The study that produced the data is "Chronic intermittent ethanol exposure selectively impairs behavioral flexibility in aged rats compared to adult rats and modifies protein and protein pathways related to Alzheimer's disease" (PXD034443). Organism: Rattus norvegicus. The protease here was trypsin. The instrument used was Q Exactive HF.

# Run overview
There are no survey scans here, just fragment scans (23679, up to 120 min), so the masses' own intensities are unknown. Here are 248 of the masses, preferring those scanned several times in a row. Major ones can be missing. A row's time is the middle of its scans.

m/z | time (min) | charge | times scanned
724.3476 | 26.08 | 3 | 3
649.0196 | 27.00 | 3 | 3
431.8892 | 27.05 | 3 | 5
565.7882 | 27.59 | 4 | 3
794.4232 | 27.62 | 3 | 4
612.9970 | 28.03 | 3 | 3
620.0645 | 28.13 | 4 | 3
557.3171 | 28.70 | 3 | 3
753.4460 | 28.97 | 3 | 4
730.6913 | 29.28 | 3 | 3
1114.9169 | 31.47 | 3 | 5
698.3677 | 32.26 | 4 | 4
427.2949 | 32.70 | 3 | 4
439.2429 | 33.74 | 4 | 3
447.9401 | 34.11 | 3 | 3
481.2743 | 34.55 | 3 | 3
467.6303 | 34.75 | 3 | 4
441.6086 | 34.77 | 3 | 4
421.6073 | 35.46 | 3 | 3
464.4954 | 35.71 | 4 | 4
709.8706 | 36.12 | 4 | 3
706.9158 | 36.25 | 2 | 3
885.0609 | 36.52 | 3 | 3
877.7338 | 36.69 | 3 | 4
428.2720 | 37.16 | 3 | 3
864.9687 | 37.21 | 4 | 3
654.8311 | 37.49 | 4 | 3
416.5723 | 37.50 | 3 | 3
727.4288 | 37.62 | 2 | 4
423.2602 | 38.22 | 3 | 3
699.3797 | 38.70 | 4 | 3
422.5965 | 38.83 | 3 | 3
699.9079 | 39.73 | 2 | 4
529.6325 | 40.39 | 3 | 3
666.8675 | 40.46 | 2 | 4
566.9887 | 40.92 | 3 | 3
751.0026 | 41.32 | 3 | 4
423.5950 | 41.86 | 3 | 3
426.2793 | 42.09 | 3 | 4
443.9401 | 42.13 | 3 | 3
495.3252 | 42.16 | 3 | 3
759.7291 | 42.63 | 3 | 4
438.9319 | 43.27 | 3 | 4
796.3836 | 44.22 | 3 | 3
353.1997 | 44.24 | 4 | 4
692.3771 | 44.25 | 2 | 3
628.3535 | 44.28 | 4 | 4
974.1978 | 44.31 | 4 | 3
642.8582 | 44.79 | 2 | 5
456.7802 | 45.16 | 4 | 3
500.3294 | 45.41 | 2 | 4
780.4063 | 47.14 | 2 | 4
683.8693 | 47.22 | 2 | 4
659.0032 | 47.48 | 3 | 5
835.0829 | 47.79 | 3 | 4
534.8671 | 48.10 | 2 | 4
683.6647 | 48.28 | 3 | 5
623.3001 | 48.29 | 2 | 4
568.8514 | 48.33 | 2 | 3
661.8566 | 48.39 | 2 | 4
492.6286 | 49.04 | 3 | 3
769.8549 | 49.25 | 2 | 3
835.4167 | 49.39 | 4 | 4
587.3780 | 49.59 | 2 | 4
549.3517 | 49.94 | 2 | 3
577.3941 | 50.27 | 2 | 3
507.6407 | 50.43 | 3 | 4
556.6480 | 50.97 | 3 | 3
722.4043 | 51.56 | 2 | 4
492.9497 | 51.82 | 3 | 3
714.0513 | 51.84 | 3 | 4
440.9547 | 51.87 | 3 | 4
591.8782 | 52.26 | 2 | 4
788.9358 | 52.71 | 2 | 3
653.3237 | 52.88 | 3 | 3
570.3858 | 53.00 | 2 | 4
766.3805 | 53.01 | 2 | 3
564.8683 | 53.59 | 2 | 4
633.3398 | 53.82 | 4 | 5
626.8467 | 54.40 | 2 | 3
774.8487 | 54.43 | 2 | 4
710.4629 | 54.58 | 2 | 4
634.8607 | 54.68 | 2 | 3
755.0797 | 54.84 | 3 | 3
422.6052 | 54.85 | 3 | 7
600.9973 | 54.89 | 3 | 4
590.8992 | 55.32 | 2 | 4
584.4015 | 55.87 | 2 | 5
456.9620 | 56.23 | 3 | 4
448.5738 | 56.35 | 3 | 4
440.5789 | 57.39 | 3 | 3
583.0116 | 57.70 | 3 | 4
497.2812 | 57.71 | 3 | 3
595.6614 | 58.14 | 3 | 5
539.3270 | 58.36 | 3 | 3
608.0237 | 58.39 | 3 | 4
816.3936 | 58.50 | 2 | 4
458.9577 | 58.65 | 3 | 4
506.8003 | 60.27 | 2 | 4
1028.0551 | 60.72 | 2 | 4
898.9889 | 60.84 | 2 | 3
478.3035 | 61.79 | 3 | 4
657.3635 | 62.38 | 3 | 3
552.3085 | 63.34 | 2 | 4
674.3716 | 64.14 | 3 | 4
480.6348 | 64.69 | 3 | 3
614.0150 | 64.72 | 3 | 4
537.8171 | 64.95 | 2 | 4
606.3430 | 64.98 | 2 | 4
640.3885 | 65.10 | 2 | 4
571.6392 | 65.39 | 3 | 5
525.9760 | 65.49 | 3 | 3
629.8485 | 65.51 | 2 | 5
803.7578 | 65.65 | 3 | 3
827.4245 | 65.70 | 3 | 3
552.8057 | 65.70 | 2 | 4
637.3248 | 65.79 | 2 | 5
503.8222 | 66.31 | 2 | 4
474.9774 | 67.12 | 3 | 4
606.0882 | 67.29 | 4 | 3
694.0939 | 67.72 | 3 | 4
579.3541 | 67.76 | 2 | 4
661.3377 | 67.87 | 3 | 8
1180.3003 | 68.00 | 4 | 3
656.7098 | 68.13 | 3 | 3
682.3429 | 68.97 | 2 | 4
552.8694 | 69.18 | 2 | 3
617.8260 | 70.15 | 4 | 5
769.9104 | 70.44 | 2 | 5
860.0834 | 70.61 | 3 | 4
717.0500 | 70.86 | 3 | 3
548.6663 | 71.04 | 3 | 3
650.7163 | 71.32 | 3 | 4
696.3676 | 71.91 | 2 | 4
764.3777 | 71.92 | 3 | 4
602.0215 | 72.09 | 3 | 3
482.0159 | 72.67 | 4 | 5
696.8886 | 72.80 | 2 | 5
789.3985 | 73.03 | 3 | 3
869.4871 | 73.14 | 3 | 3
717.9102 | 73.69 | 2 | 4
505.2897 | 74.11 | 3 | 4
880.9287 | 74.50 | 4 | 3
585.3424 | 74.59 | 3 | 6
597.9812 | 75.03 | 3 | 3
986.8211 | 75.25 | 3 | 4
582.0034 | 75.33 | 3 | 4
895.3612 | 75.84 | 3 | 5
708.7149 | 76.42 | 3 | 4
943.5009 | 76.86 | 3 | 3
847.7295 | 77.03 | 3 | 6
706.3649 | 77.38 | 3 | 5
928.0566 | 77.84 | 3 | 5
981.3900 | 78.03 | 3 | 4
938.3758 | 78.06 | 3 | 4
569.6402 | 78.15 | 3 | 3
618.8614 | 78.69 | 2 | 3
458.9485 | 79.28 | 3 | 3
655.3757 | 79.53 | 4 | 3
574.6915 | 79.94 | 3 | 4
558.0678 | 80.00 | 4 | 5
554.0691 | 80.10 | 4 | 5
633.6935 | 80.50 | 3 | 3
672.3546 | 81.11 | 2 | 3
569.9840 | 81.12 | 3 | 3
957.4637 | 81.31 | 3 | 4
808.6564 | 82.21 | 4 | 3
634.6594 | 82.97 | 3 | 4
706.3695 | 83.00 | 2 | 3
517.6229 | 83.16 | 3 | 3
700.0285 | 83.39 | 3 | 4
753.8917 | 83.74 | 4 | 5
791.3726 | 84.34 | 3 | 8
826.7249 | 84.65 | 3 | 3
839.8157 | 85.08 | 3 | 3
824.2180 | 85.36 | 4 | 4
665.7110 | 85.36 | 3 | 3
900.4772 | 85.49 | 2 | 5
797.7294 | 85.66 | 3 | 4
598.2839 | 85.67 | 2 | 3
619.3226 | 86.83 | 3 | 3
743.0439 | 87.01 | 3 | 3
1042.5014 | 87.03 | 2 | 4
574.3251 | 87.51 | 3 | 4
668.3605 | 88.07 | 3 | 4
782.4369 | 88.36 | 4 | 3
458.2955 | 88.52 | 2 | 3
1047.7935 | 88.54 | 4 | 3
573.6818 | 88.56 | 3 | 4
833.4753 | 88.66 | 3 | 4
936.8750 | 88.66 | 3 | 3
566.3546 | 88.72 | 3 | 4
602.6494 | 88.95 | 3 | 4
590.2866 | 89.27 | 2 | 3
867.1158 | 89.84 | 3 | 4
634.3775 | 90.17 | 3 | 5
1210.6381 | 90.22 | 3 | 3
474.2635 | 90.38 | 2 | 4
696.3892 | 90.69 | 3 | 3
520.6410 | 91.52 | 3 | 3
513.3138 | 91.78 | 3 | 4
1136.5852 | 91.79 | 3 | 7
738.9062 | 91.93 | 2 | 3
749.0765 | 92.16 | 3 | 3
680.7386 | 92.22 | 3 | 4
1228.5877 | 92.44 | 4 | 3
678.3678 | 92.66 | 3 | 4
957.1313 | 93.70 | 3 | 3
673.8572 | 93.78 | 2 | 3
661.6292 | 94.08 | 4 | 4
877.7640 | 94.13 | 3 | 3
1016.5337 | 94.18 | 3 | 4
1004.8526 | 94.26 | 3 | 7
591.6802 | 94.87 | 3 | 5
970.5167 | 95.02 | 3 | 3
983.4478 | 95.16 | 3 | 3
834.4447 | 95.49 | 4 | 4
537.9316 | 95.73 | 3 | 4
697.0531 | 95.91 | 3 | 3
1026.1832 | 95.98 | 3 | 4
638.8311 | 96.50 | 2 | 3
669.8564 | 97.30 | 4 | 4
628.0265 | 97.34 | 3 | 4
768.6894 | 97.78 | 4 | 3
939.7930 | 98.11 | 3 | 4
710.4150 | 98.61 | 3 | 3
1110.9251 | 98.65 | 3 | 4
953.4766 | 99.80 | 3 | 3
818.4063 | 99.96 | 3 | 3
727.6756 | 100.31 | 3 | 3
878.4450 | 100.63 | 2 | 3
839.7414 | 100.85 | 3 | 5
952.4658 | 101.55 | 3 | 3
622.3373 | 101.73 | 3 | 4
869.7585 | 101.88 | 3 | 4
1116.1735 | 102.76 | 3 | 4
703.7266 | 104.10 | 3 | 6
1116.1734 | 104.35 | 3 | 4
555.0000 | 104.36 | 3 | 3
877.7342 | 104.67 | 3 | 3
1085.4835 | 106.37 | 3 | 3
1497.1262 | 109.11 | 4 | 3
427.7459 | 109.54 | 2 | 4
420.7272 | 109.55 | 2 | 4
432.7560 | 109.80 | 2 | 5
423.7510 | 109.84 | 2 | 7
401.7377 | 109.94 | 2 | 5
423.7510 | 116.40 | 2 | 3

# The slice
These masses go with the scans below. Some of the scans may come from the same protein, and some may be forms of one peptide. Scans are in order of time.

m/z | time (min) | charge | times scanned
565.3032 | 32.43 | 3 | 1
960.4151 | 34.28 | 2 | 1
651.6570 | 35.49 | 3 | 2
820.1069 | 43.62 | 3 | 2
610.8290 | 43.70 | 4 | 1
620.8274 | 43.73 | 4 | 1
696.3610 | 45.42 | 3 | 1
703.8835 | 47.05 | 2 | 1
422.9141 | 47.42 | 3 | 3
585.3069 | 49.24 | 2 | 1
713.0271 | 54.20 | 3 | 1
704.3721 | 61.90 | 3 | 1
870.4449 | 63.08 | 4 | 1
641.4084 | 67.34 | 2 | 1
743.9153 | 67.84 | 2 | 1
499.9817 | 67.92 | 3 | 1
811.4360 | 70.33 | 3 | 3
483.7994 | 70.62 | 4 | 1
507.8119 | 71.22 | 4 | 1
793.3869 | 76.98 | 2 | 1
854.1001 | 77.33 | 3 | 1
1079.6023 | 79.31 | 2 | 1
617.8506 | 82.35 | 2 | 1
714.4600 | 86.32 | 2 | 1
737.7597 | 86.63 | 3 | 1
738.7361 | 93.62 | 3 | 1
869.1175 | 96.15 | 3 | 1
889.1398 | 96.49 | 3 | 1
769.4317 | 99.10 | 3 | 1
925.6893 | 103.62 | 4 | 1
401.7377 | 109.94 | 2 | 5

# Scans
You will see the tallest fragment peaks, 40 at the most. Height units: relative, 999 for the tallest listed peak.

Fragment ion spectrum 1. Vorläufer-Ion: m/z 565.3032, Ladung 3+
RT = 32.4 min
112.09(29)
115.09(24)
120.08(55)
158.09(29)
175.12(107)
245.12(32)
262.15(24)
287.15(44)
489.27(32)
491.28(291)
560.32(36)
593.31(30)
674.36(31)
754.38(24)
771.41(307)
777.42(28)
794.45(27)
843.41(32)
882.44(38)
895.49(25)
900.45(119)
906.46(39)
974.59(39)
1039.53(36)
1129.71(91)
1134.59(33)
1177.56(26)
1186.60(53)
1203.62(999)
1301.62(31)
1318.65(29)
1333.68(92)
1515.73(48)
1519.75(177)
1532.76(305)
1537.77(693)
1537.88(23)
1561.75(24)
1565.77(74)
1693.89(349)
Peptide: (+304.21)-ADFREPNAQVSR (0.99)
Protein: OCIA domain-containing protein 1 (Ociad1, Q5XIG4)
Peak annotations: 1203.62 -> y(10)+; 1693.89 -> precursor+; 771.41 -> y(7)+; 491.28 -> b(2)+; 900.45 -> y(8)+; 175.12 -> y(1)+; 1333.68 -> b(9)+; 120.08 -> imm(F); 1186.60 -> y(10)-NH3+; 906.46 -> b(5)-NH3+; 882.44 -> y(8)-H2O+; 560.32 -> y(5)+; 1039.53 -> y(9)-NH3+; 1134.59 -> b(7)+; 489.27 -> y(4)+; 245.12 -> y(2)-NH3+; 674.36 -> y(6)+; 1301.62 -> y(11)-NH3+; 593.31 -> y(10)-H2O++; 158.09 -> y(1)-NH3+; 1318.65 -> y(11)+; 112.09 -> imm(R-NH3); 777.42 -> b(4)-NH3+; 794.45 -> b(4)+; 754.38 -> y(7)-NH3+; 262.15 -> y(2)+

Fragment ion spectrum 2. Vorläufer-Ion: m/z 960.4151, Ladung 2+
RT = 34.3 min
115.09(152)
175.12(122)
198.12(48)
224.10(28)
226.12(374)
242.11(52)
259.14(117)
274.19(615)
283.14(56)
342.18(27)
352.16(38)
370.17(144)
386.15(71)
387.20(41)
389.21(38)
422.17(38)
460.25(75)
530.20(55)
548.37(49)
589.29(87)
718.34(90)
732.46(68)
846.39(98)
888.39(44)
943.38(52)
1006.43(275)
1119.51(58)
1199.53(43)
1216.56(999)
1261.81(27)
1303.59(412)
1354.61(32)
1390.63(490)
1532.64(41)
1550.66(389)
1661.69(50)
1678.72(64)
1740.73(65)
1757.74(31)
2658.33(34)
Peptide: SGPQC(+57.02)SSPIC(+57.02)QEEADVR (0.99)
Protein: Palmdelphin (Palmd, Q4KM62)
Peak annotations: 1216.56 -> y(10)+; 274.19 -> y(2)+; 1390.63 -> y(12)+; 1303.59 -> y(11)+; 1550.66 -> y(13)+; 226.12 -> int PQ; 1006.43 -> y(8)+; 370.17 -> b(4)+; 175.12 -> y(1)+; 846.39 -> y(7)+; 718.34 -> y(6)+; 589.29 -> y(5)+; 460.25 -> y(4)+; 386.15 -> int PQC(+57.02); 1678.72 -> y(14)+; 1119.51 -> y(9)+; 283.14 -> int GPQ; 530.20 -> b(5)+; 242.11 -> b(3)+; 1661.69 -> y(14)-NH3+; 198.12 -> int PQ-CO; 888.39 -> y(15)++; 1199.53 -> y(10)-NH3+; 1532.64 -> y(13)-H2O+; 352.16 -> b(4)-H2O+; 389.21 -> y(3)+; 224.10 -> b(3)-H2O+; 342.18 -> a(4)+

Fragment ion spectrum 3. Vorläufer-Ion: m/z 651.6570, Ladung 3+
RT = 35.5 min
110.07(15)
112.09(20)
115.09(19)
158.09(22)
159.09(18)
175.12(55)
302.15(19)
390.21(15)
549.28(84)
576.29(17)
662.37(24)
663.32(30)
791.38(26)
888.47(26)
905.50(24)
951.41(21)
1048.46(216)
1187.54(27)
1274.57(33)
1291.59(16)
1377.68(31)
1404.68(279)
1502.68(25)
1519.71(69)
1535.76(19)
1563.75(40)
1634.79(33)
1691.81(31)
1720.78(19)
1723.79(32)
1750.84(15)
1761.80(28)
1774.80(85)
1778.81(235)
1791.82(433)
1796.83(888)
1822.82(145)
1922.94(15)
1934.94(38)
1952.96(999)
Peptide: (+304.21)-EDISRPC(+57.02)QSWAGSR (0.99)
Protein: NMDA receptor synaptonuclear signaling and neuronal migration factor (Nsmf, D4AAJ2)
Peak annotations: 1952.96 -> precursor+; 1404.68 -> y(12)+; 1048.46 -> y(9)+; 549.28 -> b(2)+; 1519.71 -> y(13)+; 175.12 -> y(1)+; 1563.75 -> b(10)+; 1274.57 -> y(11)-NH3+; 1634.79 -> b(11)+; 1377.68 -> b(9)+; 1691.81 -> b(12)+; 663.32 -> y(6)+; 1187.54 -> y(10)-NH3+; 888.47 -> b(5)-NH3+; 791.38 -> y(7)+; 1502.68 -> y(13)-NH3+; 662.37 -> b(3)+; 905.50 -> b(5)+; 158.09 -> y(1)-NH3+; 951.41 -> y(8)+; 112.09 -> imm(R-NH3); 1535.76 -> a(10)+; 302.15 -> y(3)-NH3+; 159.09 -> imm(W); 576.29 -> y(5)+; 1291.59 -> y(11)+; 390.21 -> y(4)+

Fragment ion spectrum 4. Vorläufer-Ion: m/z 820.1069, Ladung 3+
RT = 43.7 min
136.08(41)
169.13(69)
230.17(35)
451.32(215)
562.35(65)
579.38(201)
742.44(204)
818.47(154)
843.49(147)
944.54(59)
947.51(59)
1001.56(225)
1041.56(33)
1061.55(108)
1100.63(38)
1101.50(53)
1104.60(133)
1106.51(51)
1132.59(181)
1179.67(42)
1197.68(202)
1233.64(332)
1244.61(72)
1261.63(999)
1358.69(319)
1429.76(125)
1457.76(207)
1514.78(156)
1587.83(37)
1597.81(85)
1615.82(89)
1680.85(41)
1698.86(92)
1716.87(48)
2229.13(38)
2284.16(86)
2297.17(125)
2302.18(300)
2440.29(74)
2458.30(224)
Peptide: (+304.21)-LREDENAEPVGTTYQK(+304.21) (0.99)
Protein: Drebrin (Dbn1, Q07266)
Peak annotations: 1261.63 -> b(8)+; 1233.64 -> a(8)+; 1358.69 -> b(9)+; 1001.56 -> y(6)+; 2458.30 -> precursor+; 451.32 -> y(1)+; 1457.76 -> b(10)+; 742.44 -> y(3)+; 1197.68 -> y(8)+; 579.38 -> y(2)+; 1132.59 -> b(7)+; 1514.78 -> b(11)+; 818.47 -> b(4)+; 843.49 -> y(4)+; 1104.60 -> a(7)+; 1429.76 -> a(10)+; 1061.55 -> b(6)+; 1698.86 -> b(13)-H2O+; 1615.82 -> b(12)+; 1597.81 -> b(12)-H2O+; 1244.61 -> b(8)-NH3+; 562.35 -> y(2)-NH3+; 944.54 -> y(5)+; 947.51 -> b(5)+; 1716.87 -> b(13)+; 1179.67 -> y(8)-H2O+; 136.08 -> imm(Y); 1100.63 -> y(7)+; 1587.83 -> a(12)+

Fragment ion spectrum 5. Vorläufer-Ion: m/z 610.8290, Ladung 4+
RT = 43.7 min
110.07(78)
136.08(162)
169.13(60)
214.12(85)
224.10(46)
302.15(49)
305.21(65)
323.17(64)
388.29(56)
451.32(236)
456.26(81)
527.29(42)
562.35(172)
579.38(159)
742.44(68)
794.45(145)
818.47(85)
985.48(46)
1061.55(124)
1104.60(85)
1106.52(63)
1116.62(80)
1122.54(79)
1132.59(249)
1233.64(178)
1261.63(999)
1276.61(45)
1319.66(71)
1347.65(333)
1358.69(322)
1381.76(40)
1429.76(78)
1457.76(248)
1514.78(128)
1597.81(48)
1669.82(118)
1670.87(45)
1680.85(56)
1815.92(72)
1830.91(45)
Against scan 4, this peptide measures about 18.01 Da lighter. The peaks in common include scan 4's b(7)+, b(8)+, b(9)+, b(10)+, b(11)+, y(1)+, y(2)+ and y(3)+. Shifted by that mass: that scan's b(12)+ to 1597.81.
Peptide: (+304.21)-LREDENAEPVGT(-18.01)TYQK(+304.21) (0.55); alternatively (+304.21)-LREDENAEPVGTT(-18.01)YQK(+304.21) (0.35)
These differ only in where the modification sits.
Protein: Drebrin (Dbn1, Q07266)
Peak annotations for the leading candidate: 1261.63 -> b(8)+; 1358.69 -> b(9)+; 1132.59 -> b(7)+; 1457.76 -> b(10)+; 451.32 -> y(1)+; 1233.64 -> a(8)+; 562.35 -> y(2)-NH3+; 136.08 -> imm(Y); 579.38 -> y(2)+; 1514.78 -> b(11)+; 1061.55 -> b(6)+; 818.47 -> b(4)+; 1104.60 -> a(7)+; 1429.76 -> a(10)+; 742.44 -> y(3)+; 305.21 -> intact tag; 1680.85 -> b(13)-H2O+; 1597.81 -> b(12)+

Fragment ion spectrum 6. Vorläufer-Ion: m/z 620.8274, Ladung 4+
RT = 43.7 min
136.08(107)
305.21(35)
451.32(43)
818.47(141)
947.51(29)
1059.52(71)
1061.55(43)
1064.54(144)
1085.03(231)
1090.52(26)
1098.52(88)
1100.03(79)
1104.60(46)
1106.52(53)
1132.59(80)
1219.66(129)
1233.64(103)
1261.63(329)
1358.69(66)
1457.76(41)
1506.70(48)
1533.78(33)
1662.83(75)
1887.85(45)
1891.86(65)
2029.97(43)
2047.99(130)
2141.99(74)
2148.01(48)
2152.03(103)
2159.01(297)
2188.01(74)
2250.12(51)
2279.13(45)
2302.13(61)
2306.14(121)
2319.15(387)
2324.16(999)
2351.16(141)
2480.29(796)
Peptide: no peptide assigned

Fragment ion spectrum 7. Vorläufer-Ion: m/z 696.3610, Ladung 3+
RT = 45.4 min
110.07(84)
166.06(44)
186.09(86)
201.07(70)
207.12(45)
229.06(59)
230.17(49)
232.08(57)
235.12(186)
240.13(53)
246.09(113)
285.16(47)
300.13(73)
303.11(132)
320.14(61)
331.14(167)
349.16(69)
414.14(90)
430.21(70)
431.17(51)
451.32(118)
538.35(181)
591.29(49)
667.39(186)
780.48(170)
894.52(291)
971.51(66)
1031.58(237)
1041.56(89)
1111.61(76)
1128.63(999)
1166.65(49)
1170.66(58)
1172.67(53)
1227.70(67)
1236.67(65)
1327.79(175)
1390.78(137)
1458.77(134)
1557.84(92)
Peptide: MNGQVVC(+57.02)AVPHNLESK(+304.21) (0.99)
Protein: Cold shock domain-containing protein E1 (Csde1, P18395)
Peak annotations: 1128.63 -> y(7)+; 894.52 -> y(5)+; 1031.58 -> y(6)+; 235.12 -> int PH; 667.39 -> y(3)+; 538.35 -> y(2)+; 780.48 -> y(4)+; 331.14 -> int VC(+57.02)A; 1458.77 -> y(10)+; 303.11 -> b(3)+; 451.32 -> y(1)+; 246.09 -> b(2)+; 1557.84 -> y(11)+; 414.14 -> b(4)-NH3+; 186.09 -> int GQ; 110.07 -> imm(H); 1111.61 -> y(7)-NH3+; 300.13 -> int NGQ; 430.21 -> int VVC(+57.02)A; 349.16 -> int PHN; 1227.70 -> y(8)+; 229.06 -> b(2)-NH3+; 232.08 -> int C(+57.02)A; 431.17 -> b(4)+; 591.29 -> int PHNLE; 285.16 -> int GQV; 207.12 -> int PH-CO

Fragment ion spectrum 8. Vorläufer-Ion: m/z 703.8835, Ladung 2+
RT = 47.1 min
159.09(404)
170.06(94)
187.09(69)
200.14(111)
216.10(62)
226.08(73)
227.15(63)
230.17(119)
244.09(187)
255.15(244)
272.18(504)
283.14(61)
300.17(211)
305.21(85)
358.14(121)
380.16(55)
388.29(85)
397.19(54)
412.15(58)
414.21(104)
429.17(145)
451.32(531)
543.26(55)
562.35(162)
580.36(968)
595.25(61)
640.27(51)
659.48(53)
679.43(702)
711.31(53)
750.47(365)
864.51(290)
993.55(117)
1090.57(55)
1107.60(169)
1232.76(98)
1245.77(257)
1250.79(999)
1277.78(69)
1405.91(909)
Peptide: WLNENAVEK(+304.21) (0.99)
Protein: Adenosylhomocysteinase (Ahcy, P10760)
Peak annotations: 580.36 -> y(2)+; 679.43 -> y(3)+; 451.32 -> y(1)+; 272.18 -> a(2)+; 159.09 -> imm(W); 750.47 -> y(4)+; 864.51 -> y(5)+; 300.17 -> b(2)+; 244.09 -> int NE; 1107.60 -> y(7)+; 562.35 -> y(2)-H2O+; 429.17 -> int NENA; 358.14 -> int NEN; 993.55 -> y(6)+; 414.21 -> b(3)+; 305.21 -> intact tag; 226.08 -> int NE-H2O; 216.10 -> int NE-CO; 1090.57 -> y(7)-NH3+; 543.26 -> b(4)+; 397.19 -> b(3)-NH3+; 711.31 -> b(6)-NH3+; 640.27 -> b(5)-NH3+

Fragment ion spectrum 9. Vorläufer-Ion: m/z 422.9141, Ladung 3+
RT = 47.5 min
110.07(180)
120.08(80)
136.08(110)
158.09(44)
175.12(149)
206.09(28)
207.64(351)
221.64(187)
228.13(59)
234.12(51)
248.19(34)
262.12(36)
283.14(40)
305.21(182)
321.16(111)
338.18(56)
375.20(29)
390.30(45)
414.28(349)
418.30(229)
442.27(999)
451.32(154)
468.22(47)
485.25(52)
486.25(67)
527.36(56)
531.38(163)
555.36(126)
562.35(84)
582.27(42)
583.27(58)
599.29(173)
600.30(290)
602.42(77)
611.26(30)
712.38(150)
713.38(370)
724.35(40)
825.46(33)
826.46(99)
Peptide: (+304.21)-HILNFYR (0.99)
Protein: A-type voltage-gated potassium channel KCND2 (Kcnd2, Q63881)
Peak annotations: 442.27 -> b(1)+; 414.28 -> a(1)+; 221.64 -> b(1)++; 305.21 -> intact tag; 110.07 -> imm(H); 599.29 -> y(4)+; 712.38 -> y(5)+; 175.12 -> y(1)+; 555.36 -> b(2)+; 321.16 -> y(2)-NH3+; 136.08 -> imm(Y); 120.08 -> imm(F); 228.13 -> int LN; 338.18 -> y(2)+; 527.36 -> a(2)+; 485.25 -> y(3)+; 234.12 -> int NF-CO; 468.22 -> y(3)-NH3+; 158.09 -> y(1)-NH3+; 582.27 -> y(4)-NH3+; 262.12 -> int NF; 825.46 -> y(6)+; 375.20 -> int LNF

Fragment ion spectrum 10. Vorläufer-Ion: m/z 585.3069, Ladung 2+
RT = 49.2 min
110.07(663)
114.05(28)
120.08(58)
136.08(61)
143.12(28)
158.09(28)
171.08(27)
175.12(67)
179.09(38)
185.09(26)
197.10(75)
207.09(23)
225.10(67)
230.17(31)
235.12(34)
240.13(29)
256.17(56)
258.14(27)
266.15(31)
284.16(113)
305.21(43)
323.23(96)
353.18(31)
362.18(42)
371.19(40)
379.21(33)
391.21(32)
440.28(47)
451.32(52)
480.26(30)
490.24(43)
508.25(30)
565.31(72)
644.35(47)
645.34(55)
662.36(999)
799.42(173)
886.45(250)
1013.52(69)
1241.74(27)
Peptide: (+42.01)-AGLSHPSVFGR (0.99)
Protein: N(G),N(G)-dimethylarginine dimethylaminohydrolase 1 (Ddah1, O08557)
Peak annotations: 662.36 -> y(6)+; 110.07 -> imm(H); 886.45 -> y(8)+; 799.42 -> y(7)+; 284.16 -> b(3)+; 197.10 -> int SH-CO; 565.31 -> y(5)+; 175.12 -> y(1)+; 225.10 -> int SH; 120.08 -> imm(F); 256.17 -> a(3)+; 645.34 -> y(6)-NH3+; 644.35 -> y(6)-H2O+; 490.24 -> b(5)-H2O+; 362.18 -> y(3)-NH3+; 371.19 -> b(4)+; 235.12 -> int HP; 379.21 -> y(3)+; 391.21 -> y(7)-H2O++; 266.15 -> b(3)-H2O+; 353.18 -> b(4)-H2O+; 480.26 -> a(5)+; 508.25 -> b(5)+; 240.13 -> int GLS-H2O; 158.09 -> y(1)-NH3+; 114.05 -> b(1)+; 171.08 -> b(2)+; 258.14 -> int GLS; 185.09 -> int PS; 207.09 -> int SH-H2O

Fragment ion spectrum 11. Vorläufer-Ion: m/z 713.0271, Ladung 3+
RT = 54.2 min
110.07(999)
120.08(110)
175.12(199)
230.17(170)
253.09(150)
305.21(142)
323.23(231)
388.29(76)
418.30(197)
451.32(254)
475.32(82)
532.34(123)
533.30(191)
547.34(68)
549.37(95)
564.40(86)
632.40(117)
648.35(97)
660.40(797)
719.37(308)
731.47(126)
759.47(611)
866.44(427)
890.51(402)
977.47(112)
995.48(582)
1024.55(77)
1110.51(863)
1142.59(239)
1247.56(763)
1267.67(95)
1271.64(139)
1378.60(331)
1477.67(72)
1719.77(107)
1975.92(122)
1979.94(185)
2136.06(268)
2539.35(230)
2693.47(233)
Peptide: (+304.21)-LGGQVMHDEFGEGTVTR (0.99)
Protein: E3 ubiquitin-protein ligase HERC2 (Herc2, A0A0G2JUC9)
Peak annotations: 110.07 -> imm(H); 1110.51 -> y(10)+; 660.40 -> b(4)+; 1247.56 -> y(11)+; 759.47 -> b(5)+; 995.48 -> y(9)+; 866.44 -> y(8)+; 890.51 -> b(6)+; 1378.60 -> y(12)+; 719.37 -> y(7)+; 1142.59 -> b(8)+; 175.12 -> y(1)+; 418.30 -> b(1)+; 533.30 -> y(5)+; 253.09 -> int HD; 305.21 -> intact tag; 1271.64 -> b(9)+; 731.47 -> a(5)+; 532.34 -> b(3)+; 632.40 -> a(4)+; 977.47 -> y(9)-H2O+; 120.08 -> imm(F); 1719.77 -> y(16)+; 475.32 -> b(2)+; 1477.67 -> y(13)+

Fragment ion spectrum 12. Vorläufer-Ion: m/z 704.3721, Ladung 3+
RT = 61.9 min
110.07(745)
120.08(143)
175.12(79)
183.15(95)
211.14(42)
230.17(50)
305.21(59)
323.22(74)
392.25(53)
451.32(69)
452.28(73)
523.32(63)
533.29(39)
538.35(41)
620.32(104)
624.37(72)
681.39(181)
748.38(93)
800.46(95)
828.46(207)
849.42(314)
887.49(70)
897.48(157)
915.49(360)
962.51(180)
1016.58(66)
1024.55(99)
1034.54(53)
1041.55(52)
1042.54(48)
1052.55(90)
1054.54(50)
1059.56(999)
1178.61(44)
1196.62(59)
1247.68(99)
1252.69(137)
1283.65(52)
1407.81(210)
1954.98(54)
Peptide: (+304.21)-FATGFSHPLTQSAVMGR (0.99)
Protein: Cytochrome b-245 chaperone 1 (Cybc1, Q6AYA6)
Peak annotations: 1059.56 -> y(10)+; 110.07 -> imm(H); 915.49 -> b(6)+; 849.42 -> y(8)+; 828.46 -> b(5)+; 681.39 -> b(4)+; 962.51 -> y(9)+; 897.48 -> b(6)-H2O+; 120.08 -> imm(F); 620.32 -> y(6)+; 1024.55 -> a(7)+; 800.46 -> a(5)+; 183.15 -> int PL-CO; 748.38 -> y(7)+; 1052.55 -> b(7)+; 175.12 -> y(1)+; 452.28 -> b(1)+; 624.37 -> b(3)+; 887.49 -> a(6)+; 523.32 -> b(2)+; 305.21 -> intact tag; 1196.62 -> y(11)+; 1034.54 -> b(7)-H2O+; 1041.55 -> y(10)-H2O+; 1283.65 -> y(12)+; 1042.54 -> y(10)-NH3+; 1178.61 -> y(11)-H2O+; 211.14 -> int PL; 533.29 -> y(5)+

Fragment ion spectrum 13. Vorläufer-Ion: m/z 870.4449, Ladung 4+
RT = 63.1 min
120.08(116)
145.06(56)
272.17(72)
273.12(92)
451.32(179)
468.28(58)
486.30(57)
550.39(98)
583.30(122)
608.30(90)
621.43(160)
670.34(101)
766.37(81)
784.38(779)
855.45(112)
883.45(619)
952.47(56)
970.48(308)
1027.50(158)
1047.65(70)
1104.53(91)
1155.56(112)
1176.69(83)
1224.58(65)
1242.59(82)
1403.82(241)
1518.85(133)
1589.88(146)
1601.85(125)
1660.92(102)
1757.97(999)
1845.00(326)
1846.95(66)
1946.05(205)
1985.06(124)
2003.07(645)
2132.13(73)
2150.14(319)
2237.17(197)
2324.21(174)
Peptide: (+304.21)-YDSNVSGQSSFGTSPAADNIEK(+304.21)ETLPR (0.99)
Protein: OCIA domain-containing protein 1 (Ociad1, Q5XIG4)
Peak annotations: 1757.97 -> y(13)+; 784.38 -> b(4)+; 2003.07 -> y(16)+; 883.45 -> b(5)+; 1845.00 -> y(14)+; 2150.14 -> y(17)+; 970.48 -> b(6)+; 1403.82 -> y(9)+; 1946.05 -> y(15)+; 2237.17 -> y(18)+; 2324.21 -> y(19)+; 1027.50 -> b(7)+; 1589.88 -> y(11)+; 1518.85 -> y(10)+; 1985.06 -> y(16)-H2O+; 583.30 -> b(2)+; 120.08 -> imm(F); 855.45 -> a(5)+; 1155.56 -> b(8)+; 1660.92 -> y(12)+; 670.34 -> b(3)+; 273.12 -> int SGQ; 1176.69 -> y(7)+; 1242.59 -> b(9)+; 766.37 -> b(4)-H2O+; 2132.13 -> y(17)-H2O+; 272.17 -> y(2)+; 1047.65 -> y(6)+; 1224.58 -> b(9)-H2O+; 468.28 -> b(1)+; 486.30 -> y(4)+; 952.47 -> b(6)-H2O+; 145.06 -> int SG

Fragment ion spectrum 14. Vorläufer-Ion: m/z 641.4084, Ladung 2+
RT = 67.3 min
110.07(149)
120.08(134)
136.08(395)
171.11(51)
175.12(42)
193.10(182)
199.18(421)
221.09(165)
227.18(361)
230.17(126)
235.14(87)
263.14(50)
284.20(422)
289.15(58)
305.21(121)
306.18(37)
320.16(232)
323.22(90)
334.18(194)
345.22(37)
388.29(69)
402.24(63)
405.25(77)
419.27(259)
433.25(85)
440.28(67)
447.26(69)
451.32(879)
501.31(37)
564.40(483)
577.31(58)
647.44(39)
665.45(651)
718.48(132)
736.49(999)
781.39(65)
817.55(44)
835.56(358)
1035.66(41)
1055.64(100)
Peptide: LLGYVATLK(+304.21) (0.99)
Protein: Cold shock domain-containing protein E1 (Csde1, P18395)
Peak annotations: 736.49 -> y(4)+; 451.32 -> y(1)+; 665.45 -> y(3)+; 564.40 -> y(2)+; 284.20 -> b(3)+; 199.18 -> a(2)+; 136.08 -> imm(Y); 227.18 -> b(2)+; 835.56 -> y(5)+; 419.27 -> a(4)+; 320.16 -> int GYV; 334.18 -> int LGY; 193.10 -> int GY-CO; 221.09 -> int GY; 718.48 -> y(4)-H2O+; 305.21 -> intact tag; 1055.64 -> y(7)+; 235.14 -> int YV-CO; 433.25 -> int LGYV; 447.26 -> b(4)+; 171.11 -> int LG; 263.14 -> int YV; 817.55 -> y(5)-H2O+; 647.44 -> y(3)-H2O+

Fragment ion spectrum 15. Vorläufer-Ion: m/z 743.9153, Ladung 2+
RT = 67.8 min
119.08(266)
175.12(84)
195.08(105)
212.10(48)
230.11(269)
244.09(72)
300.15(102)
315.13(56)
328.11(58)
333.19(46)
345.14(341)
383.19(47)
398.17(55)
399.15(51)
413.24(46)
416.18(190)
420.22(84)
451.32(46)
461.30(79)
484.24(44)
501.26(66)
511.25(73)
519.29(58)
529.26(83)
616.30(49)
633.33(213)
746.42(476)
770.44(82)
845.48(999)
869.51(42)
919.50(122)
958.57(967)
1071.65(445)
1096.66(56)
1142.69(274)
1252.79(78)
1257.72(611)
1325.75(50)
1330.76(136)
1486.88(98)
Peptide: TQDALIVLNVSGTR (0.99)
Protein: A-type voltage-gated potassium channel KCND2 (Kcnd2, Q63881)
Peak annotations: 845.48 -> y(8)+; 958.57 -> y(9)+; 1257.72 -> y(12)+; 746.42 -> y(7)+; 1071.65 -> y(10)+; 345.14 -> b(3)+; 1142.69 -> y(11)+; 230.11 -> b(2)+; 633.33 -> y(6)+; 416.18 -> b(4)+; 300.15 -> int DAL; 175.12 -> y(1)+; 420.22 -> y(4)+; 529.26 -> b(5)+; 511.25 -> b(5)-H2O+; 244.09 -> int QD; 501.26 -> a(5)+; 519.29 -> y(5)+; 328.11 -> b(3)-NH3+; 315.13 -> int QDA; 398.17 -> b(4)-H2O+; 399.15 -> b(4)-NH3+; 616.30 -> y(6)-NH3+; 212.10 -> b(2)-H2O+; 413.24 -> int DALI; 333.19 -> y(3)+

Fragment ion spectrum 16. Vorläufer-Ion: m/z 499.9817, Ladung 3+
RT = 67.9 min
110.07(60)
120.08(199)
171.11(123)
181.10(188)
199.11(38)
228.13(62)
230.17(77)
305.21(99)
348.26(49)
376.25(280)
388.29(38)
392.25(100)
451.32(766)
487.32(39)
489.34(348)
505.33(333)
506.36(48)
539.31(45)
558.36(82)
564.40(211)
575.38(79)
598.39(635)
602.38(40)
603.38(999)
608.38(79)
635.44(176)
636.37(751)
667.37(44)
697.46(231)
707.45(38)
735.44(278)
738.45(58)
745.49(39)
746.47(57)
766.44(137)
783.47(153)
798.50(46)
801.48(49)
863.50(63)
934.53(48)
Peptide: (+304.21)-ALNPTVFK(+304.21) (0.99)
Protein: Plasma protease C1 inhibitor (Serping1, Q6P734)
Peak annotations: 603.38 -> b(3)+; 451.32 -> y(1)+; 598.39 -> y(2)+; 489.34 -> b(2)+; 376.25 -> b(1)+; 697.46 -> y(3)+; 120.08 -> imm(F); 181.10 -> int PT-H2O; 783.47 -> b(5)-H2O+; 171.11 -> int PT-CO; 305.21 -> intact tag; 575.38 -> a(3)+; 228.13 -> int LN; 801.48 -> b(5)+; 348.26 -> a(1)+; 798.50 -> y(4)+; 199.11 -> int PT

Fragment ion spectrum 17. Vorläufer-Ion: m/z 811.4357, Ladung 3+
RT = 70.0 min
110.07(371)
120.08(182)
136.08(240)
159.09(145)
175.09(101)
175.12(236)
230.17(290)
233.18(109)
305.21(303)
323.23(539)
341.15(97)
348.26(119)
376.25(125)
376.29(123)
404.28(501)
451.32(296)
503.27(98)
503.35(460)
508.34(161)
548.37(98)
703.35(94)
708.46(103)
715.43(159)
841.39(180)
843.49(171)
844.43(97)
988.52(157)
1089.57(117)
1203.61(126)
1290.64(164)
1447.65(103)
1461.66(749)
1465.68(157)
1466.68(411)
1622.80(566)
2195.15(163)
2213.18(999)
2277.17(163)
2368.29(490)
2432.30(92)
Peptide: no confident match

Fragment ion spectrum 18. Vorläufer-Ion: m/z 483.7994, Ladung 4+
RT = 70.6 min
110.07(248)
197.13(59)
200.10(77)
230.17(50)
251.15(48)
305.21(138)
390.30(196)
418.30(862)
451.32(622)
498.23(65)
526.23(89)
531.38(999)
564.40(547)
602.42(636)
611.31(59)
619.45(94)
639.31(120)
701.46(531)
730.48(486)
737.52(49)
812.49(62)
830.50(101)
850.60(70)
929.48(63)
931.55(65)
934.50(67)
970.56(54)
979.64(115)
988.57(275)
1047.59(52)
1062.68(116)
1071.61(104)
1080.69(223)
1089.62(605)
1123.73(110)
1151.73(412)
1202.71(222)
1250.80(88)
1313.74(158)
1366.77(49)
Peptide: (+304.21)-ILAQITGTEHLK(+304.21) (0.99)
Protein: PDZ and LIM domain protein 5 (Pdlim5, Q62920)
Peak annotations: 531.38 -> b(2)+; 418.30 -> b(1)+; 602.42 -> b(3)+; 451.32 -> y(1)+; 1089.62 -> y(7)+; 564.40 -> y(2)+; 701.46 -> y(3)+; 730.48 -> b(4)+; 988.57 -> y(6)+; 110.07 -> imm(H); 1202.71 -> y(8)+; 390.30 -> a(1)+; 1313.74 -> y(9)-NH3+; 305.21 -> intact tag; 1071.61 -> y(7)-H2O+; 830.50 -> y(4)+; 200.10 -> int AQ; 931.55 -> y(5)+; 812.49 -> y(4)-H2O+; 970.56 -> y(6)-H2O+; 251.15 -> int HL

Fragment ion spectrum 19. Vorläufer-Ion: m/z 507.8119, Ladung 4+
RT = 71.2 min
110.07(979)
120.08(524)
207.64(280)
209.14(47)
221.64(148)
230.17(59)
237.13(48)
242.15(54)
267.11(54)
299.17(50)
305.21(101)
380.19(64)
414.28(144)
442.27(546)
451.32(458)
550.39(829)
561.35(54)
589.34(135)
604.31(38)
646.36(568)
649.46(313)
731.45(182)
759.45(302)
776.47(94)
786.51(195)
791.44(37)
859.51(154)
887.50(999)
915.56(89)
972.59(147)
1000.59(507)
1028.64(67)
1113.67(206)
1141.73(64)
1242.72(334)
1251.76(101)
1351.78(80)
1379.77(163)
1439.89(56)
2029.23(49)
Peptide: (+304.21)-HFGLQILEHVVK(+304.21) (0.99)
Protein: Exportin-5 (Xpo5, A0A8I6AKL8)
Peak annotations: 887.50 -> b(5)+; 110.07 -> imm(H); 550.39 -> y(2)+; 646.36 -> b(3)+; 442.27 -> b(1)+; 120.08 -> imm(F); 1000.59 -> b(6)+; 451.32 -> y(1)+; 1242.72 -> b(8)+; 649.46 -> y(3)+; 759.45 -> b(4)+; 1113.67 -> b(7)+; 786.51 -> y(4)+; 731.45 -> a(4)+; 1379.77 -> b(9)+; 859.51 -> a(5)+; 221.64 -> b(1)++; 972.59 -> a(6)+; 414.28 -> a(1)+; 589.34 -> b(2)+; 305.21 -> intact tag; 915.56 -> y(5)+; 1351.78 -> a(9)+; 1028.64 -> y(6)+; 380.19 -> int LEH; 1141.73 -> y(7)+; 1439.89 -> y(10)+; 267.11 -> int EH; 242.15 -> int LQ; 561.35 -> a(2)+; 299.17 -> int GLQ; 237.13 -> int HV; 209.14 -> int HV-CO

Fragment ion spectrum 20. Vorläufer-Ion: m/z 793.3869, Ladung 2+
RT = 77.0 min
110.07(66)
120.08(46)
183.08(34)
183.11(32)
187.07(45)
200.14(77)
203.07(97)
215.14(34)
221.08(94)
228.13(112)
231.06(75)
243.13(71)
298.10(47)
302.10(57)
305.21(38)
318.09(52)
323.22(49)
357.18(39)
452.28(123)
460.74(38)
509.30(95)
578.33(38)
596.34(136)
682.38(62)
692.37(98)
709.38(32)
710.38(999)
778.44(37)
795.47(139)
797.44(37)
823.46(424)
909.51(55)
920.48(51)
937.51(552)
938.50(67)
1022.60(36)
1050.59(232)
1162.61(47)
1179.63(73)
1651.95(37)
Peptide: (+304.21)-FGSNINLEADDS (0.99)
Protein: Prefoldin subunit 4 (Pfdn4, M0R5N4)
Peak annotations: 710.38 -> b(4)+; 937.51 -> b(6)+; 823.46 -> b(5)+; 1050.59 -> b(7)+; 795.47 -> a(5)+; 596.34 -> b(3)+; 452.28 -> b(1)+; 228.13 -> int NI; 692.37 -> b(4)-H2O+; 203.07 -> y(2)-H2O+; 509.30 -> b(2)+; 221.08 -> y(2)+; 200.14 -> int NI-CO; 231.06 -> int DD; 1179.63 -> b(8)+; 243.13 -> int LE; 682.38 -> a(4)+; 302.10 -> int ADD; 909.51 -> a(6)+; 318.09 -> y(3)-H2O+; 920.48 -> b(6)-NH3+; 1162.61 -> b(8)-NH3+; 120.08 -> imm(F); 187.07 -> int AD; 357.18 -> int NLE; 305.21 -> intact tag; 578.33 -> b(3)-H2O+; 1022.60 -> a(7)+; 215.14 -> int LE-CO

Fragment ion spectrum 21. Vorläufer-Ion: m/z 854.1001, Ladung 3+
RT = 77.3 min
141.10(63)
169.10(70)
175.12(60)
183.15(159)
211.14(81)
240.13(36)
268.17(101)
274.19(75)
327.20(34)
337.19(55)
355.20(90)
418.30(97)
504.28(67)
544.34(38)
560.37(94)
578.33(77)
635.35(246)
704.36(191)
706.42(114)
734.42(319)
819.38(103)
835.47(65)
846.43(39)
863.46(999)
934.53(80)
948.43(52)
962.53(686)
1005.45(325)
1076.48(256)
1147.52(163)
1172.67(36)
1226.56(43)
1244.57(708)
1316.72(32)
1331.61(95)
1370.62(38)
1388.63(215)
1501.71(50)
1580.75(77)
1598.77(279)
Peptide: (+304.21)-LC(+57.02)GVEVPLGSPAAGEDAETEVR (0.99)
Protein: Sphingosine-1-phosphate phosphatase 1 (Sgpp1, F1LPB0)
Peak annotations: 863.46 -> b(5)+; 1244.57 -> y(12)+; 962.53 -> b(6)+; 1005.45 -> y(9)+; 734.42 -> b(4)+; 1598.77 -> y(16)+; 1076.48 -> y(10)+; 635.35 -> b(3)+; 1388.63 -> y(14)+; 704.36 -> y(6)+; 1147.52 -> y(11)+; 183.15 -> int PL-CO; 706.42 -> a(4)+; 819.38 -> y(7)+; 268.17 -> int PLG; 418.30 -> b(1)+; 1331.61 -> y(13)+; 355.20 -> int PLGS; 211.14 -> int PL; 934.53 -> a(6)+; 578.33 -> b(2)+; 1580.75 -> y(16)-H2O+; 274.19 -> y(2)+; 169.10 -> int PA; 504.28 -> y(4)+; 835.47 -> a(5)+; 141.10 -> int PA-CO; 175.12 -> y(1)+; 948.43 -> y(8)+; 1501.71 -> y(15)+; 1226.56 -> y(12)-H2O+; 1370.62 -> y(14)-H2O+; 240.13 -> int PAA; 1172.67 -> b(8)+; 1316.72 -> b(10)+

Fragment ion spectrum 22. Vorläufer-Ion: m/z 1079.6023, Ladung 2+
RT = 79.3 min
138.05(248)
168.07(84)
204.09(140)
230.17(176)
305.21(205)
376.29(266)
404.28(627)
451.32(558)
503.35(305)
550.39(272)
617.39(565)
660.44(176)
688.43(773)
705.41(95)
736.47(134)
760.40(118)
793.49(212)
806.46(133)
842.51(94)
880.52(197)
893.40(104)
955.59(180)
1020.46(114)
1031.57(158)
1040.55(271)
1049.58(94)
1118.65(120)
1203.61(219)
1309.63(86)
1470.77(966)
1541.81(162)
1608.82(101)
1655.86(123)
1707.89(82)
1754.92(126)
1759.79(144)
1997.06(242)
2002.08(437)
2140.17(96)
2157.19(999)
Peptide: (+304.21)-VVNAPGLYC(+57.02)SGWVK(+304.21) (0.99)
Protein: NADPH:adrenodoxin oxidoreductase, mitochondrial (Fdxr, P56522)
Peak annotations: 1470.77 -> y(10)+; 688.43 -> b(4)+; 404.28 -> b(1)+; 617.39 -> b(3)+; 451.32 -> y(1)+; 503.35 -> b(2)+; 550.39 -> y(2)+; 1040.55 -> y(6)+; 376.29 -> a(1)+; 1203.61 -> y(7)+; 793.49 -> y(4)+; 305.21 -> intact tag; 880.52 -> y(5)+; 955.59 -> b(7)+; 660.44 -> a(4)+; 1541.81 -> y(11)+; 736.47 -> y(3)+; 1754.92 -> y(13)+; 1655.86 -> y(12)+; 1118.65 -> b(8)+; 1608.82 -> b(12)+; 842.51 -> b(6)+; 1707.89 -> b(13)+

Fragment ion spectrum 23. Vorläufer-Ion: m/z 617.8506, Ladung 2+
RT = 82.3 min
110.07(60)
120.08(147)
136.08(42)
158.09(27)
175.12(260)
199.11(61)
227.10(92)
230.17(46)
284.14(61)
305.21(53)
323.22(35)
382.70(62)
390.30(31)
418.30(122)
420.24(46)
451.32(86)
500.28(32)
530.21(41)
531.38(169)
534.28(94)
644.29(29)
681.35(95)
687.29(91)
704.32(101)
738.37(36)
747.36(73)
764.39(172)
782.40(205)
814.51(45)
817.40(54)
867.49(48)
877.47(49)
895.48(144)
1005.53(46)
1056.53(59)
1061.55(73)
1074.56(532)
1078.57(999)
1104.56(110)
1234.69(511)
Peptide: (+304.21)-LLPWMDR (0.95)
Protein: Transcobalamin-2 (Tcn2, Q9R0D6)
Peak annotations: 1234.69 -> precursor+; 175.12 -> y(1)+; 531.38 -> b(2)+; 418.30 -> b(1)+; 704.32 -> y(5)+; 687.29 -> y(5)-NH3+; 817.40 -> y(6)+; 305.21 -> intact tag; 814.51 -> b(4)+; 390.30 -> a(1)+; 158.09 -> y(1)-NH3+

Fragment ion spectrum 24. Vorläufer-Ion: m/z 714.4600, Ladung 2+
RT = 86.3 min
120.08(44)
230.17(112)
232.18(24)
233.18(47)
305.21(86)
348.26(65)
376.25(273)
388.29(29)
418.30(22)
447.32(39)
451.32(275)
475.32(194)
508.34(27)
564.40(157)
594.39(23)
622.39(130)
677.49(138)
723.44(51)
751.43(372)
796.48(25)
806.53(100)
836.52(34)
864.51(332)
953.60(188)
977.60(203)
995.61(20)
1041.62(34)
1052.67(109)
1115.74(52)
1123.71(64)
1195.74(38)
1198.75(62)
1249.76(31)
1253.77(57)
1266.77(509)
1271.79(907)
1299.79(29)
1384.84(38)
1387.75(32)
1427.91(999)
Peptide: (+304.21)-AVFELLK(+304.21) (0.99)
Protein: Podocalyxin (Podxl, Q9WTQ2)
Peak annotations: 1427.91 -> precursor+; 751.43 -> b(4)+; 864.51 -> b(5)+; 451.32 -> y(1)+; 376.25 -> b(1)+; 977.60 -> b(6)+; 475.32 -> b(2)+; 953.60 -> y(5)+; 564.40 -> y(2)+; 677.49 -> y(3)+; 622.39 -> b(3)+; 1052.67 -> y(6)+; 806.53 -> y(4)+; 305.21 -> intact tag; 348.26 -> a(1)+; 723.44 -> a(4)+; 120.08 -> imm(F); 447.32 -> a(2)+; 836.52 -> a(5)+; 594.39 -> a(3)+

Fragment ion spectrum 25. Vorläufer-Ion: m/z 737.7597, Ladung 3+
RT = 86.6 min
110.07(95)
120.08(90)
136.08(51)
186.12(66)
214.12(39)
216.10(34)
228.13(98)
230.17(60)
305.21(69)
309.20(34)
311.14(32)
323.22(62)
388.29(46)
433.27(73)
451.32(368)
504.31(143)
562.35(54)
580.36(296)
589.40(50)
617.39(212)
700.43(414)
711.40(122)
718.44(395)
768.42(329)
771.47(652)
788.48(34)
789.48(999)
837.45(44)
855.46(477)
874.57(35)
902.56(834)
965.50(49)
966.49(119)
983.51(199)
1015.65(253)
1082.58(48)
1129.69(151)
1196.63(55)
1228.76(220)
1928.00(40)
Peptide: (+304.21)-QAITALLNVQSGMEK(+304.21) (0.99)
Protein: Son of sevenless homolog 1 (Drosophila) (Sos1, A6H9Q3)
Peak annotations: 789.48 -> b(5)+; 902.56 -> b(6)+; 771.47 -> b(5)-H2O+; 855.46 -> y(5)+; 700.43 -> b(4)-H2O+; 718.44 -> b(4)+; 451.32 -> y(1)+; 768.42 -> y(4)+; 580.36 -> y(2)+; 1015.65 -> b(7)+; 1228.76 -> b(9)+; 617.39 -> b(3)+; 983.51 -> y(6)+; 1129.69 -> b(8)+; 504.31 -> b(2)+; 711.40 -> y(3)+; 966.49 -> y(6)-NH3+; 228.13 -> int LN; 433.27 -> b(1)+; 305.21 -> intact tag; 186.12 -> int NV-CO; 1196.63 -> y(8)+; 562.35 -> y(2)-H2O+; 589.40 -> a(3)+; 965.50 -> y(6)-H2O+; 1082.58 -> y(7)+; 837.45 -> y(5)-H2O+; 214.12 -> int NV; 874.57 -> a(6)+; 216.10 -> int QS

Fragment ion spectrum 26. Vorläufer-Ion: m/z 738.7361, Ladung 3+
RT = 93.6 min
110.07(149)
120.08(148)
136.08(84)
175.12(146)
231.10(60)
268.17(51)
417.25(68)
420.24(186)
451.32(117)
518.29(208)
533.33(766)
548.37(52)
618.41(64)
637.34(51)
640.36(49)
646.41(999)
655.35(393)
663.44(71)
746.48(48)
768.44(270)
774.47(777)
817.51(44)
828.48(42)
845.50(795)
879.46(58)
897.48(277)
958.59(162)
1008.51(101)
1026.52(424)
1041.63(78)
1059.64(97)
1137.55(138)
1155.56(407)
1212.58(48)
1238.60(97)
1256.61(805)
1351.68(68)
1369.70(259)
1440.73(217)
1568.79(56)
Peptide: (+304.21)-DLLQALTEEELHTLER (0.99)
Protein: Lateral signaling target protein 2 homolog (Zfyve28, A0A8I5ZMR3)
Peak annotations: 646.41 -> b(3)+; 1256.61 -> y(10)+; 845.50 -> b(5)+; 774.47 -> b(4)+; 533.33 -> b(2)+; 1026.52 -> y(8)+; 1155.56 -> y(9)+; 655.35 -> y(5)+; 897.48 -> y(7)+; 768.44 -> y(6)+; 1369.70 -> y(11)+; 1440.73 -> y(12)+; 518.29 -> y(4)+; 420.24 -> b(1)+; 958.59 -> b(6)+; 110.07 -> imm(H); 175.12 -> y(1)+; 1137.55 -> y(9)-H2O+; 1008.51 -> y(8)-H2O+; 1238.60 -> y(10)-H2O+; 1059.64 -> b(7)+; 1041.63 -> b(7)-H2O+; 417.25 -> y(3)+; 1351.68 -> y(11)-H2O+; 618.41 -> a(3)+; 231.10 -> int TE; 879.46 -> y(7)-H2O+; 1568.79 -> y(13)+; 637.34 -> y(5)-H2O+; 746.48 -> a(4)+; 817.51 -> a(5)+; 828.48 -> b(5)-NH3+

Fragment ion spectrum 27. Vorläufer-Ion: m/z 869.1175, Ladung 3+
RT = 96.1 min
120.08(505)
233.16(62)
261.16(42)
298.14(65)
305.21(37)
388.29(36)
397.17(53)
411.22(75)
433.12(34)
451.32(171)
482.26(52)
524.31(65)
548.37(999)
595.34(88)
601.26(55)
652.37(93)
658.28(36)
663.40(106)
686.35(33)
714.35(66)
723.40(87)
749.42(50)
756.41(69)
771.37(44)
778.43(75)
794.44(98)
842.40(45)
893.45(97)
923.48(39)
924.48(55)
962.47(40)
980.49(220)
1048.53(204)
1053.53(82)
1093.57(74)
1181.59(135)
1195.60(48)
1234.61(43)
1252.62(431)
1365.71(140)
Peptide: IPEALAGPPSDFGLFLSDDDPK(+304.21) (0.99)
Protein: Talin 1 (Tln1, G3V852)
Peak annotations: 548.37 -> y(2)+; 120.08 -> imm(F); 1252.62 -> b(13)+; 980.49 -> y(6)+; 1048.53 -> b(11)+; 451.32 -> y(1)+; 1365.71 -> b(14)+; 663.40 -> y(3)+; 893.45 -> y(5)+; 652.37 -> b(7)+; 595.34 -> b(6)+; 411.22 -> b(4)+; 778.43 -> y(4)+; 1093.57 -> y(7)+; 298.14 -> int PEA; 524.31 -> b(5)+; 233.16 -> int LF-CO; 601.26 -> int PPSDFG; 397.17 -> int PPSD; 482.26 -> int PEALA; 749.42 -> b(8)+; 1195.60 -> b(12)+; 1234.61 -> b(13)-H2O+; 261.16 -> int LF; 962.47 -> y(6)-H2O+; 305.21 -> intact tag; 433.12 -> int SDDD

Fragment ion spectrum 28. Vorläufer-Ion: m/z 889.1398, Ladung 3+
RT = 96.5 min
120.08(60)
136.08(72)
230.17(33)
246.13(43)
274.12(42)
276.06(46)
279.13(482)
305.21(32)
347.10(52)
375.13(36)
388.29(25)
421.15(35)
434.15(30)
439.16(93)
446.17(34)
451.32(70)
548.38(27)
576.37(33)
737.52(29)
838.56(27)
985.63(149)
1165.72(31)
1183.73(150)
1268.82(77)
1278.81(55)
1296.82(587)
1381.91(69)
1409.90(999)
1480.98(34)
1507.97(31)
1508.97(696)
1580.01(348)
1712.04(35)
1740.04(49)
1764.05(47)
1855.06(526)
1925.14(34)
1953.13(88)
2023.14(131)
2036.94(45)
Peptide: (+304.21)-K(+304.21)TFPTLLVAC(+57.02)DVC(+57.02)LC(+57.02)PY (0.99)
Protein: Delta-aminolevulinic acid dehydratase (Alad, P06214)
Peak annotations: 1409.90 -> b(7)+; 1508.97 -> b(8)+; 1296.82 -> b(6)+; 1855.06 -> b(11)+; 279.13 -> y(2)+; 1580.01 -> b(9)+; 1183.73 -> b(5)+; 985.63 -> b(3)+; 439.16 -> y(3)+; 1268.82 -> a(6)+; 136.08 -> imm(Y); 1381.91 -> a(7)+; 120.08 -> imm(F); 1278.81 -> b(6)-H2O+; 347.10 -> int AC(+57.02)D; 1740.04 -> b(10)+; 276.06 -> int C(+57.02)D; 246.13 -> int C(+57.02)L-CO; 274.12 -> int C(+57.02)L; 375.13 -> int C(+57.02)DV; 421.15 -> y(3)-H2O+; 1712.04 -> a(10)+; 1480.98 -> a(8)+; 446.17 -> int VAC(+57.02)D; 305.21 -> intact tag; 1165.72 -> b(5)-H2O+; 434.15 -> int C(+57.02)LC(+57.02); 737.52 -> b(1)+; 838.56 -> b(2)+

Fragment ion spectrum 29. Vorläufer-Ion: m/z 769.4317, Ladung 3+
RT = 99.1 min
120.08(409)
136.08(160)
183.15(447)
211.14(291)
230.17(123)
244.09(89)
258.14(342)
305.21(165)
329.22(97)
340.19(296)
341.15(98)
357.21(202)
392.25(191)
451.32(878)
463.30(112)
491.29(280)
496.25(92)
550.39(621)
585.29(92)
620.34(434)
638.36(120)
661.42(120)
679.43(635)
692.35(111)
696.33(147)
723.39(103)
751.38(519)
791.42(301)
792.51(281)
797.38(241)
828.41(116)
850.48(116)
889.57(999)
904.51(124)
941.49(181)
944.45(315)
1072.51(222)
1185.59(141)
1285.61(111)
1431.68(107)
Peptide: SGLVVEDQLFDTLPLEVK(+304.21) (0.99)
Protein: Volume-regulated anion channel subunit LRRC8D (Lrrc8d, Q5U308)
Peak annotations: 889.57 -> y(5)+; 451.32 -> y(1)+; 679.43 -> y(3)+; 550.39 -> y(2)+; 183.15 -> int LP-CO; 120.08 -> imm(F); 258.14 -> b(3)+; 340.19 -> int PLE; 211.14 -> int LP; 792.51 -> y(4)+; 357.21 -> b(4)+; 941.49 -> b(9)+; 305.21 -> intact tag; 1185.59 -> b(11)-H2O+; 661.42 -> y(3)-H2O+; 828.41 -> b(8)+; 329.22 -> a(4)+; 244.09 -> int DQ

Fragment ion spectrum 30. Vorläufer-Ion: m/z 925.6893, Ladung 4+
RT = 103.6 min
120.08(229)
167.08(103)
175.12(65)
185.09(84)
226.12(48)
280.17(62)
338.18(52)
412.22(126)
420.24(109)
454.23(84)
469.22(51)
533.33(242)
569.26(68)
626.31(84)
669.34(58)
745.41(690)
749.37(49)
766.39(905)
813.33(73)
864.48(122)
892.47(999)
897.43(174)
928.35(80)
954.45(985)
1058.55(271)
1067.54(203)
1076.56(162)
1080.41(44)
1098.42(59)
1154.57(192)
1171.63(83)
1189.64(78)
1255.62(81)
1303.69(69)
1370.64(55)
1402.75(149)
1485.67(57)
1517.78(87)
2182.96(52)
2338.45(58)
Peptide: (+304.21)-DLPDFPSINVDPAGLDDEDDTSIGMPSLMYR (0.99)
Protein: Fam134c protein (Retreg3, B2GV94)
Peak annotations: 892.47 -> b(5)+; 954.45 -> y(8)+; 766.39 -> y(6)+; 745.41 -> b(4)+; 1058.55 -> b(7)-H2O+; 533.33 -> b(2)+; 120.08 -> imm(F); 1067.54 -> y(9)+; 1154.57 -> y(10)+; 897.43 -> y(7)+; 1076.56 -> b(7)+; 1402.75 -> b(10)+; 412.22 -> int PSIN; 864.48 -> a(5)+; 420.24 -> b(1)+; 167.08 -> int PS-H2O; 1517.78 -> b(11)+; 626.31 -> int PSINVD; 454.23 -> int PAGLD; 185.09 -> int PS; 1171.63 -> b(8)-H2O+; 1255.62 -> y(11)+; 1189.64 -> b(8)+; 1303.69 -> b(9)+; 569.26 -> int PAGLDD; 175.12 -> y(1)+; 669.34 -> y(5)+; 1485.67 -> y(13)+; 1370.64 -> y(12)+; 2182.96 -> y(20)+; 338.18 -> y(2)+; 469.22 -> y(3)+; 749.37 -> y(6)-NH3+; 226.12 -> int PAG

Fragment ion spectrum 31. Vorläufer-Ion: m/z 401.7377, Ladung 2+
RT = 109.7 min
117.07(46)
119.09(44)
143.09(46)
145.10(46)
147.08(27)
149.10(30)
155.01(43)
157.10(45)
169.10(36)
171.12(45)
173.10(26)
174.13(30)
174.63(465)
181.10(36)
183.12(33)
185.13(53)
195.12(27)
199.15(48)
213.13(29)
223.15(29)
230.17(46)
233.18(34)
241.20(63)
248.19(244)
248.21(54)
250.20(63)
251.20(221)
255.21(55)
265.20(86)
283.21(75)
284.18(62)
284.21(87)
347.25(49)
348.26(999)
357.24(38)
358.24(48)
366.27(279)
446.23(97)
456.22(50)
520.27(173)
Peptide: unidentified

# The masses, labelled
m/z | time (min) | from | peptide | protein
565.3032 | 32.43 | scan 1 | (+304.21)-ADFREPNAQVSR | Ociad1
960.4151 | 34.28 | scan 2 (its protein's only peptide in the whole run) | SGPQC(+57.02)SSPIC(+57.02)QEEADVR | Palmd (rests on one peptide)
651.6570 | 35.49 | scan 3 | (+304.21)-EDISRPC(+57.02)QSWAGSR | Nsmf
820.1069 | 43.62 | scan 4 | (+304.21)-LREDENAEPVGTTYQK(+304.21) | Dbn1
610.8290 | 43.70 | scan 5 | (+304.21)-LREDENAEPVGT(-18.01)TYQK(+304.21) (site uncertain) | Dbn1
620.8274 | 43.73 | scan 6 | no label | -
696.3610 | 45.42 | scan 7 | MNGQVVC(+57.02)AVPHNLESK(+304.21) | Csde1
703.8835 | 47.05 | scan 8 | WLNENAVEK(+304.21) | Ahcy
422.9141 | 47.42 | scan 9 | (+304.21)-HILNFYR | Kcnd2
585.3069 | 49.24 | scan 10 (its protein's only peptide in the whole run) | (+42.01)-AGLSHPSVFGR | Ddah1 (rests on one peptide)
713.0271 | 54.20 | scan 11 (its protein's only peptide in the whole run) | (+304.21)-LGGQVMHDEFGEGTVTR | Herc2 (rests on one peptide)
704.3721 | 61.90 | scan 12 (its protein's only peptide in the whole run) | (+304.21)-FATGFSHPLTQSAVMGR | Cybc1 (rests on one peptide)
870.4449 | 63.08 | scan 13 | (+304.21)-YDSNVSGQSSFGTSPAADNIEK(+304.21)ETLPR | Ociad1
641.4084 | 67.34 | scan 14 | LLGYVATLK(+304.21) | Csde1
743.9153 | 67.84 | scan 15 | TQDALIVLNVSGTR | Kcnd2
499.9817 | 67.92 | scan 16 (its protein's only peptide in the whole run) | (+304.21)-ALNPTVFK(+304.21) | Serping1 (rests on one peptide)
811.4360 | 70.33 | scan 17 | no label | -
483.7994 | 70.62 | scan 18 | (+304.21)-ILAQITGTEHLK(+304.21) | Pdlim5
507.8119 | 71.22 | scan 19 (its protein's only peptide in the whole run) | (+304.21)-HFGLQILEHVVK(+304.21) | Xpo5 (rests on one peptide)
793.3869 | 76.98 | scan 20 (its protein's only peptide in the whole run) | (+304.21)-FGSNINLEADDS | Pfdn4 (rests on one peptide)
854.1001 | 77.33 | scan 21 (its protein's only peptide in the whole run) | (+304.21)-LC(+57.02)GVEVPLGSPAAGEDAETEVR | Sgpp1 (rests on one peptide)
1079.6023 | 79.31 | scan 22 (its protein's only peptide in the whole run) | (+304.21)-VVNAPGLYC(+57.02)SGWVK(+304.21) | Fdxr (rests on one peptide)
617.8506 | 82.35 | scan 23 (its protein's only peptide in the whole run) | (+304.21)-LLPWMDR | Tcn2 (rests on one peptide)
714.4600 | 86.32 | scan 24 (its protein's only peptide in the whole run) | (+304.21)-AVFELLK(+304.21) | Podxl (rests on one peptide)
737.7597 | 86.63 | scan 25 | (+304.21)-QAITALLNVQSGMEK(+304.21) | Sos1
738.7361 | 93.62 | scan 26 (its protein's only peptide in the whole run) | (+304.21)-DLLQALTEEELHTLER | Zfyve28 (rests on one peptide)
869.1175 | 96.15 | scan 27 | IPEALAGPPSDFGLFLSDDDPK(+304.21) | Tln1
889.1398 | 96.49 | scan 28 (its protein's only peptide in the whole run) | (+304.21)-K(+304.21)TFPTLLVAC(+57.02)DVC(+57.02)LC(+57.02)PY | Alad (rests on one peptide)
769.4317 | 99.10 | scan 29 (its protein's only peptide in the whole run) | SGLVVEDQLFDTLPLEVK(+304.21) | Lrrc8d (rests on one peptide)
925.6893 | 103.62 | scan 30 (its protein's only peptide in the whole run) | (+304.21)-DLPDFPSINVDPAGLDDEDDTSIGMPSLMYR | Retreg3 (rests on one peptide)
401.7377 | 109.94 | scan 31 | no label | -

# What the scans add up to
- Scans 1 and 13: 2 peptides of OCIA domain-containing protein 1 (Ociad1, Q5XIG4). These scans cover residues 5-16 and 134-160 of its 247 residues.
- Scans 7 and 14: 2 peptides of Cold shock domain-containing protein E1 (Csde1, P18395). These scans cover residues 100-115 and 519-527 of its 798 residues.
- Scans 9 and 15: 2 peptides of A-type voltage-gated potassium channel KCND2 (Kcnd2, Q63881). These scans cover residues 38-51 and 94-100 of its 630 residues.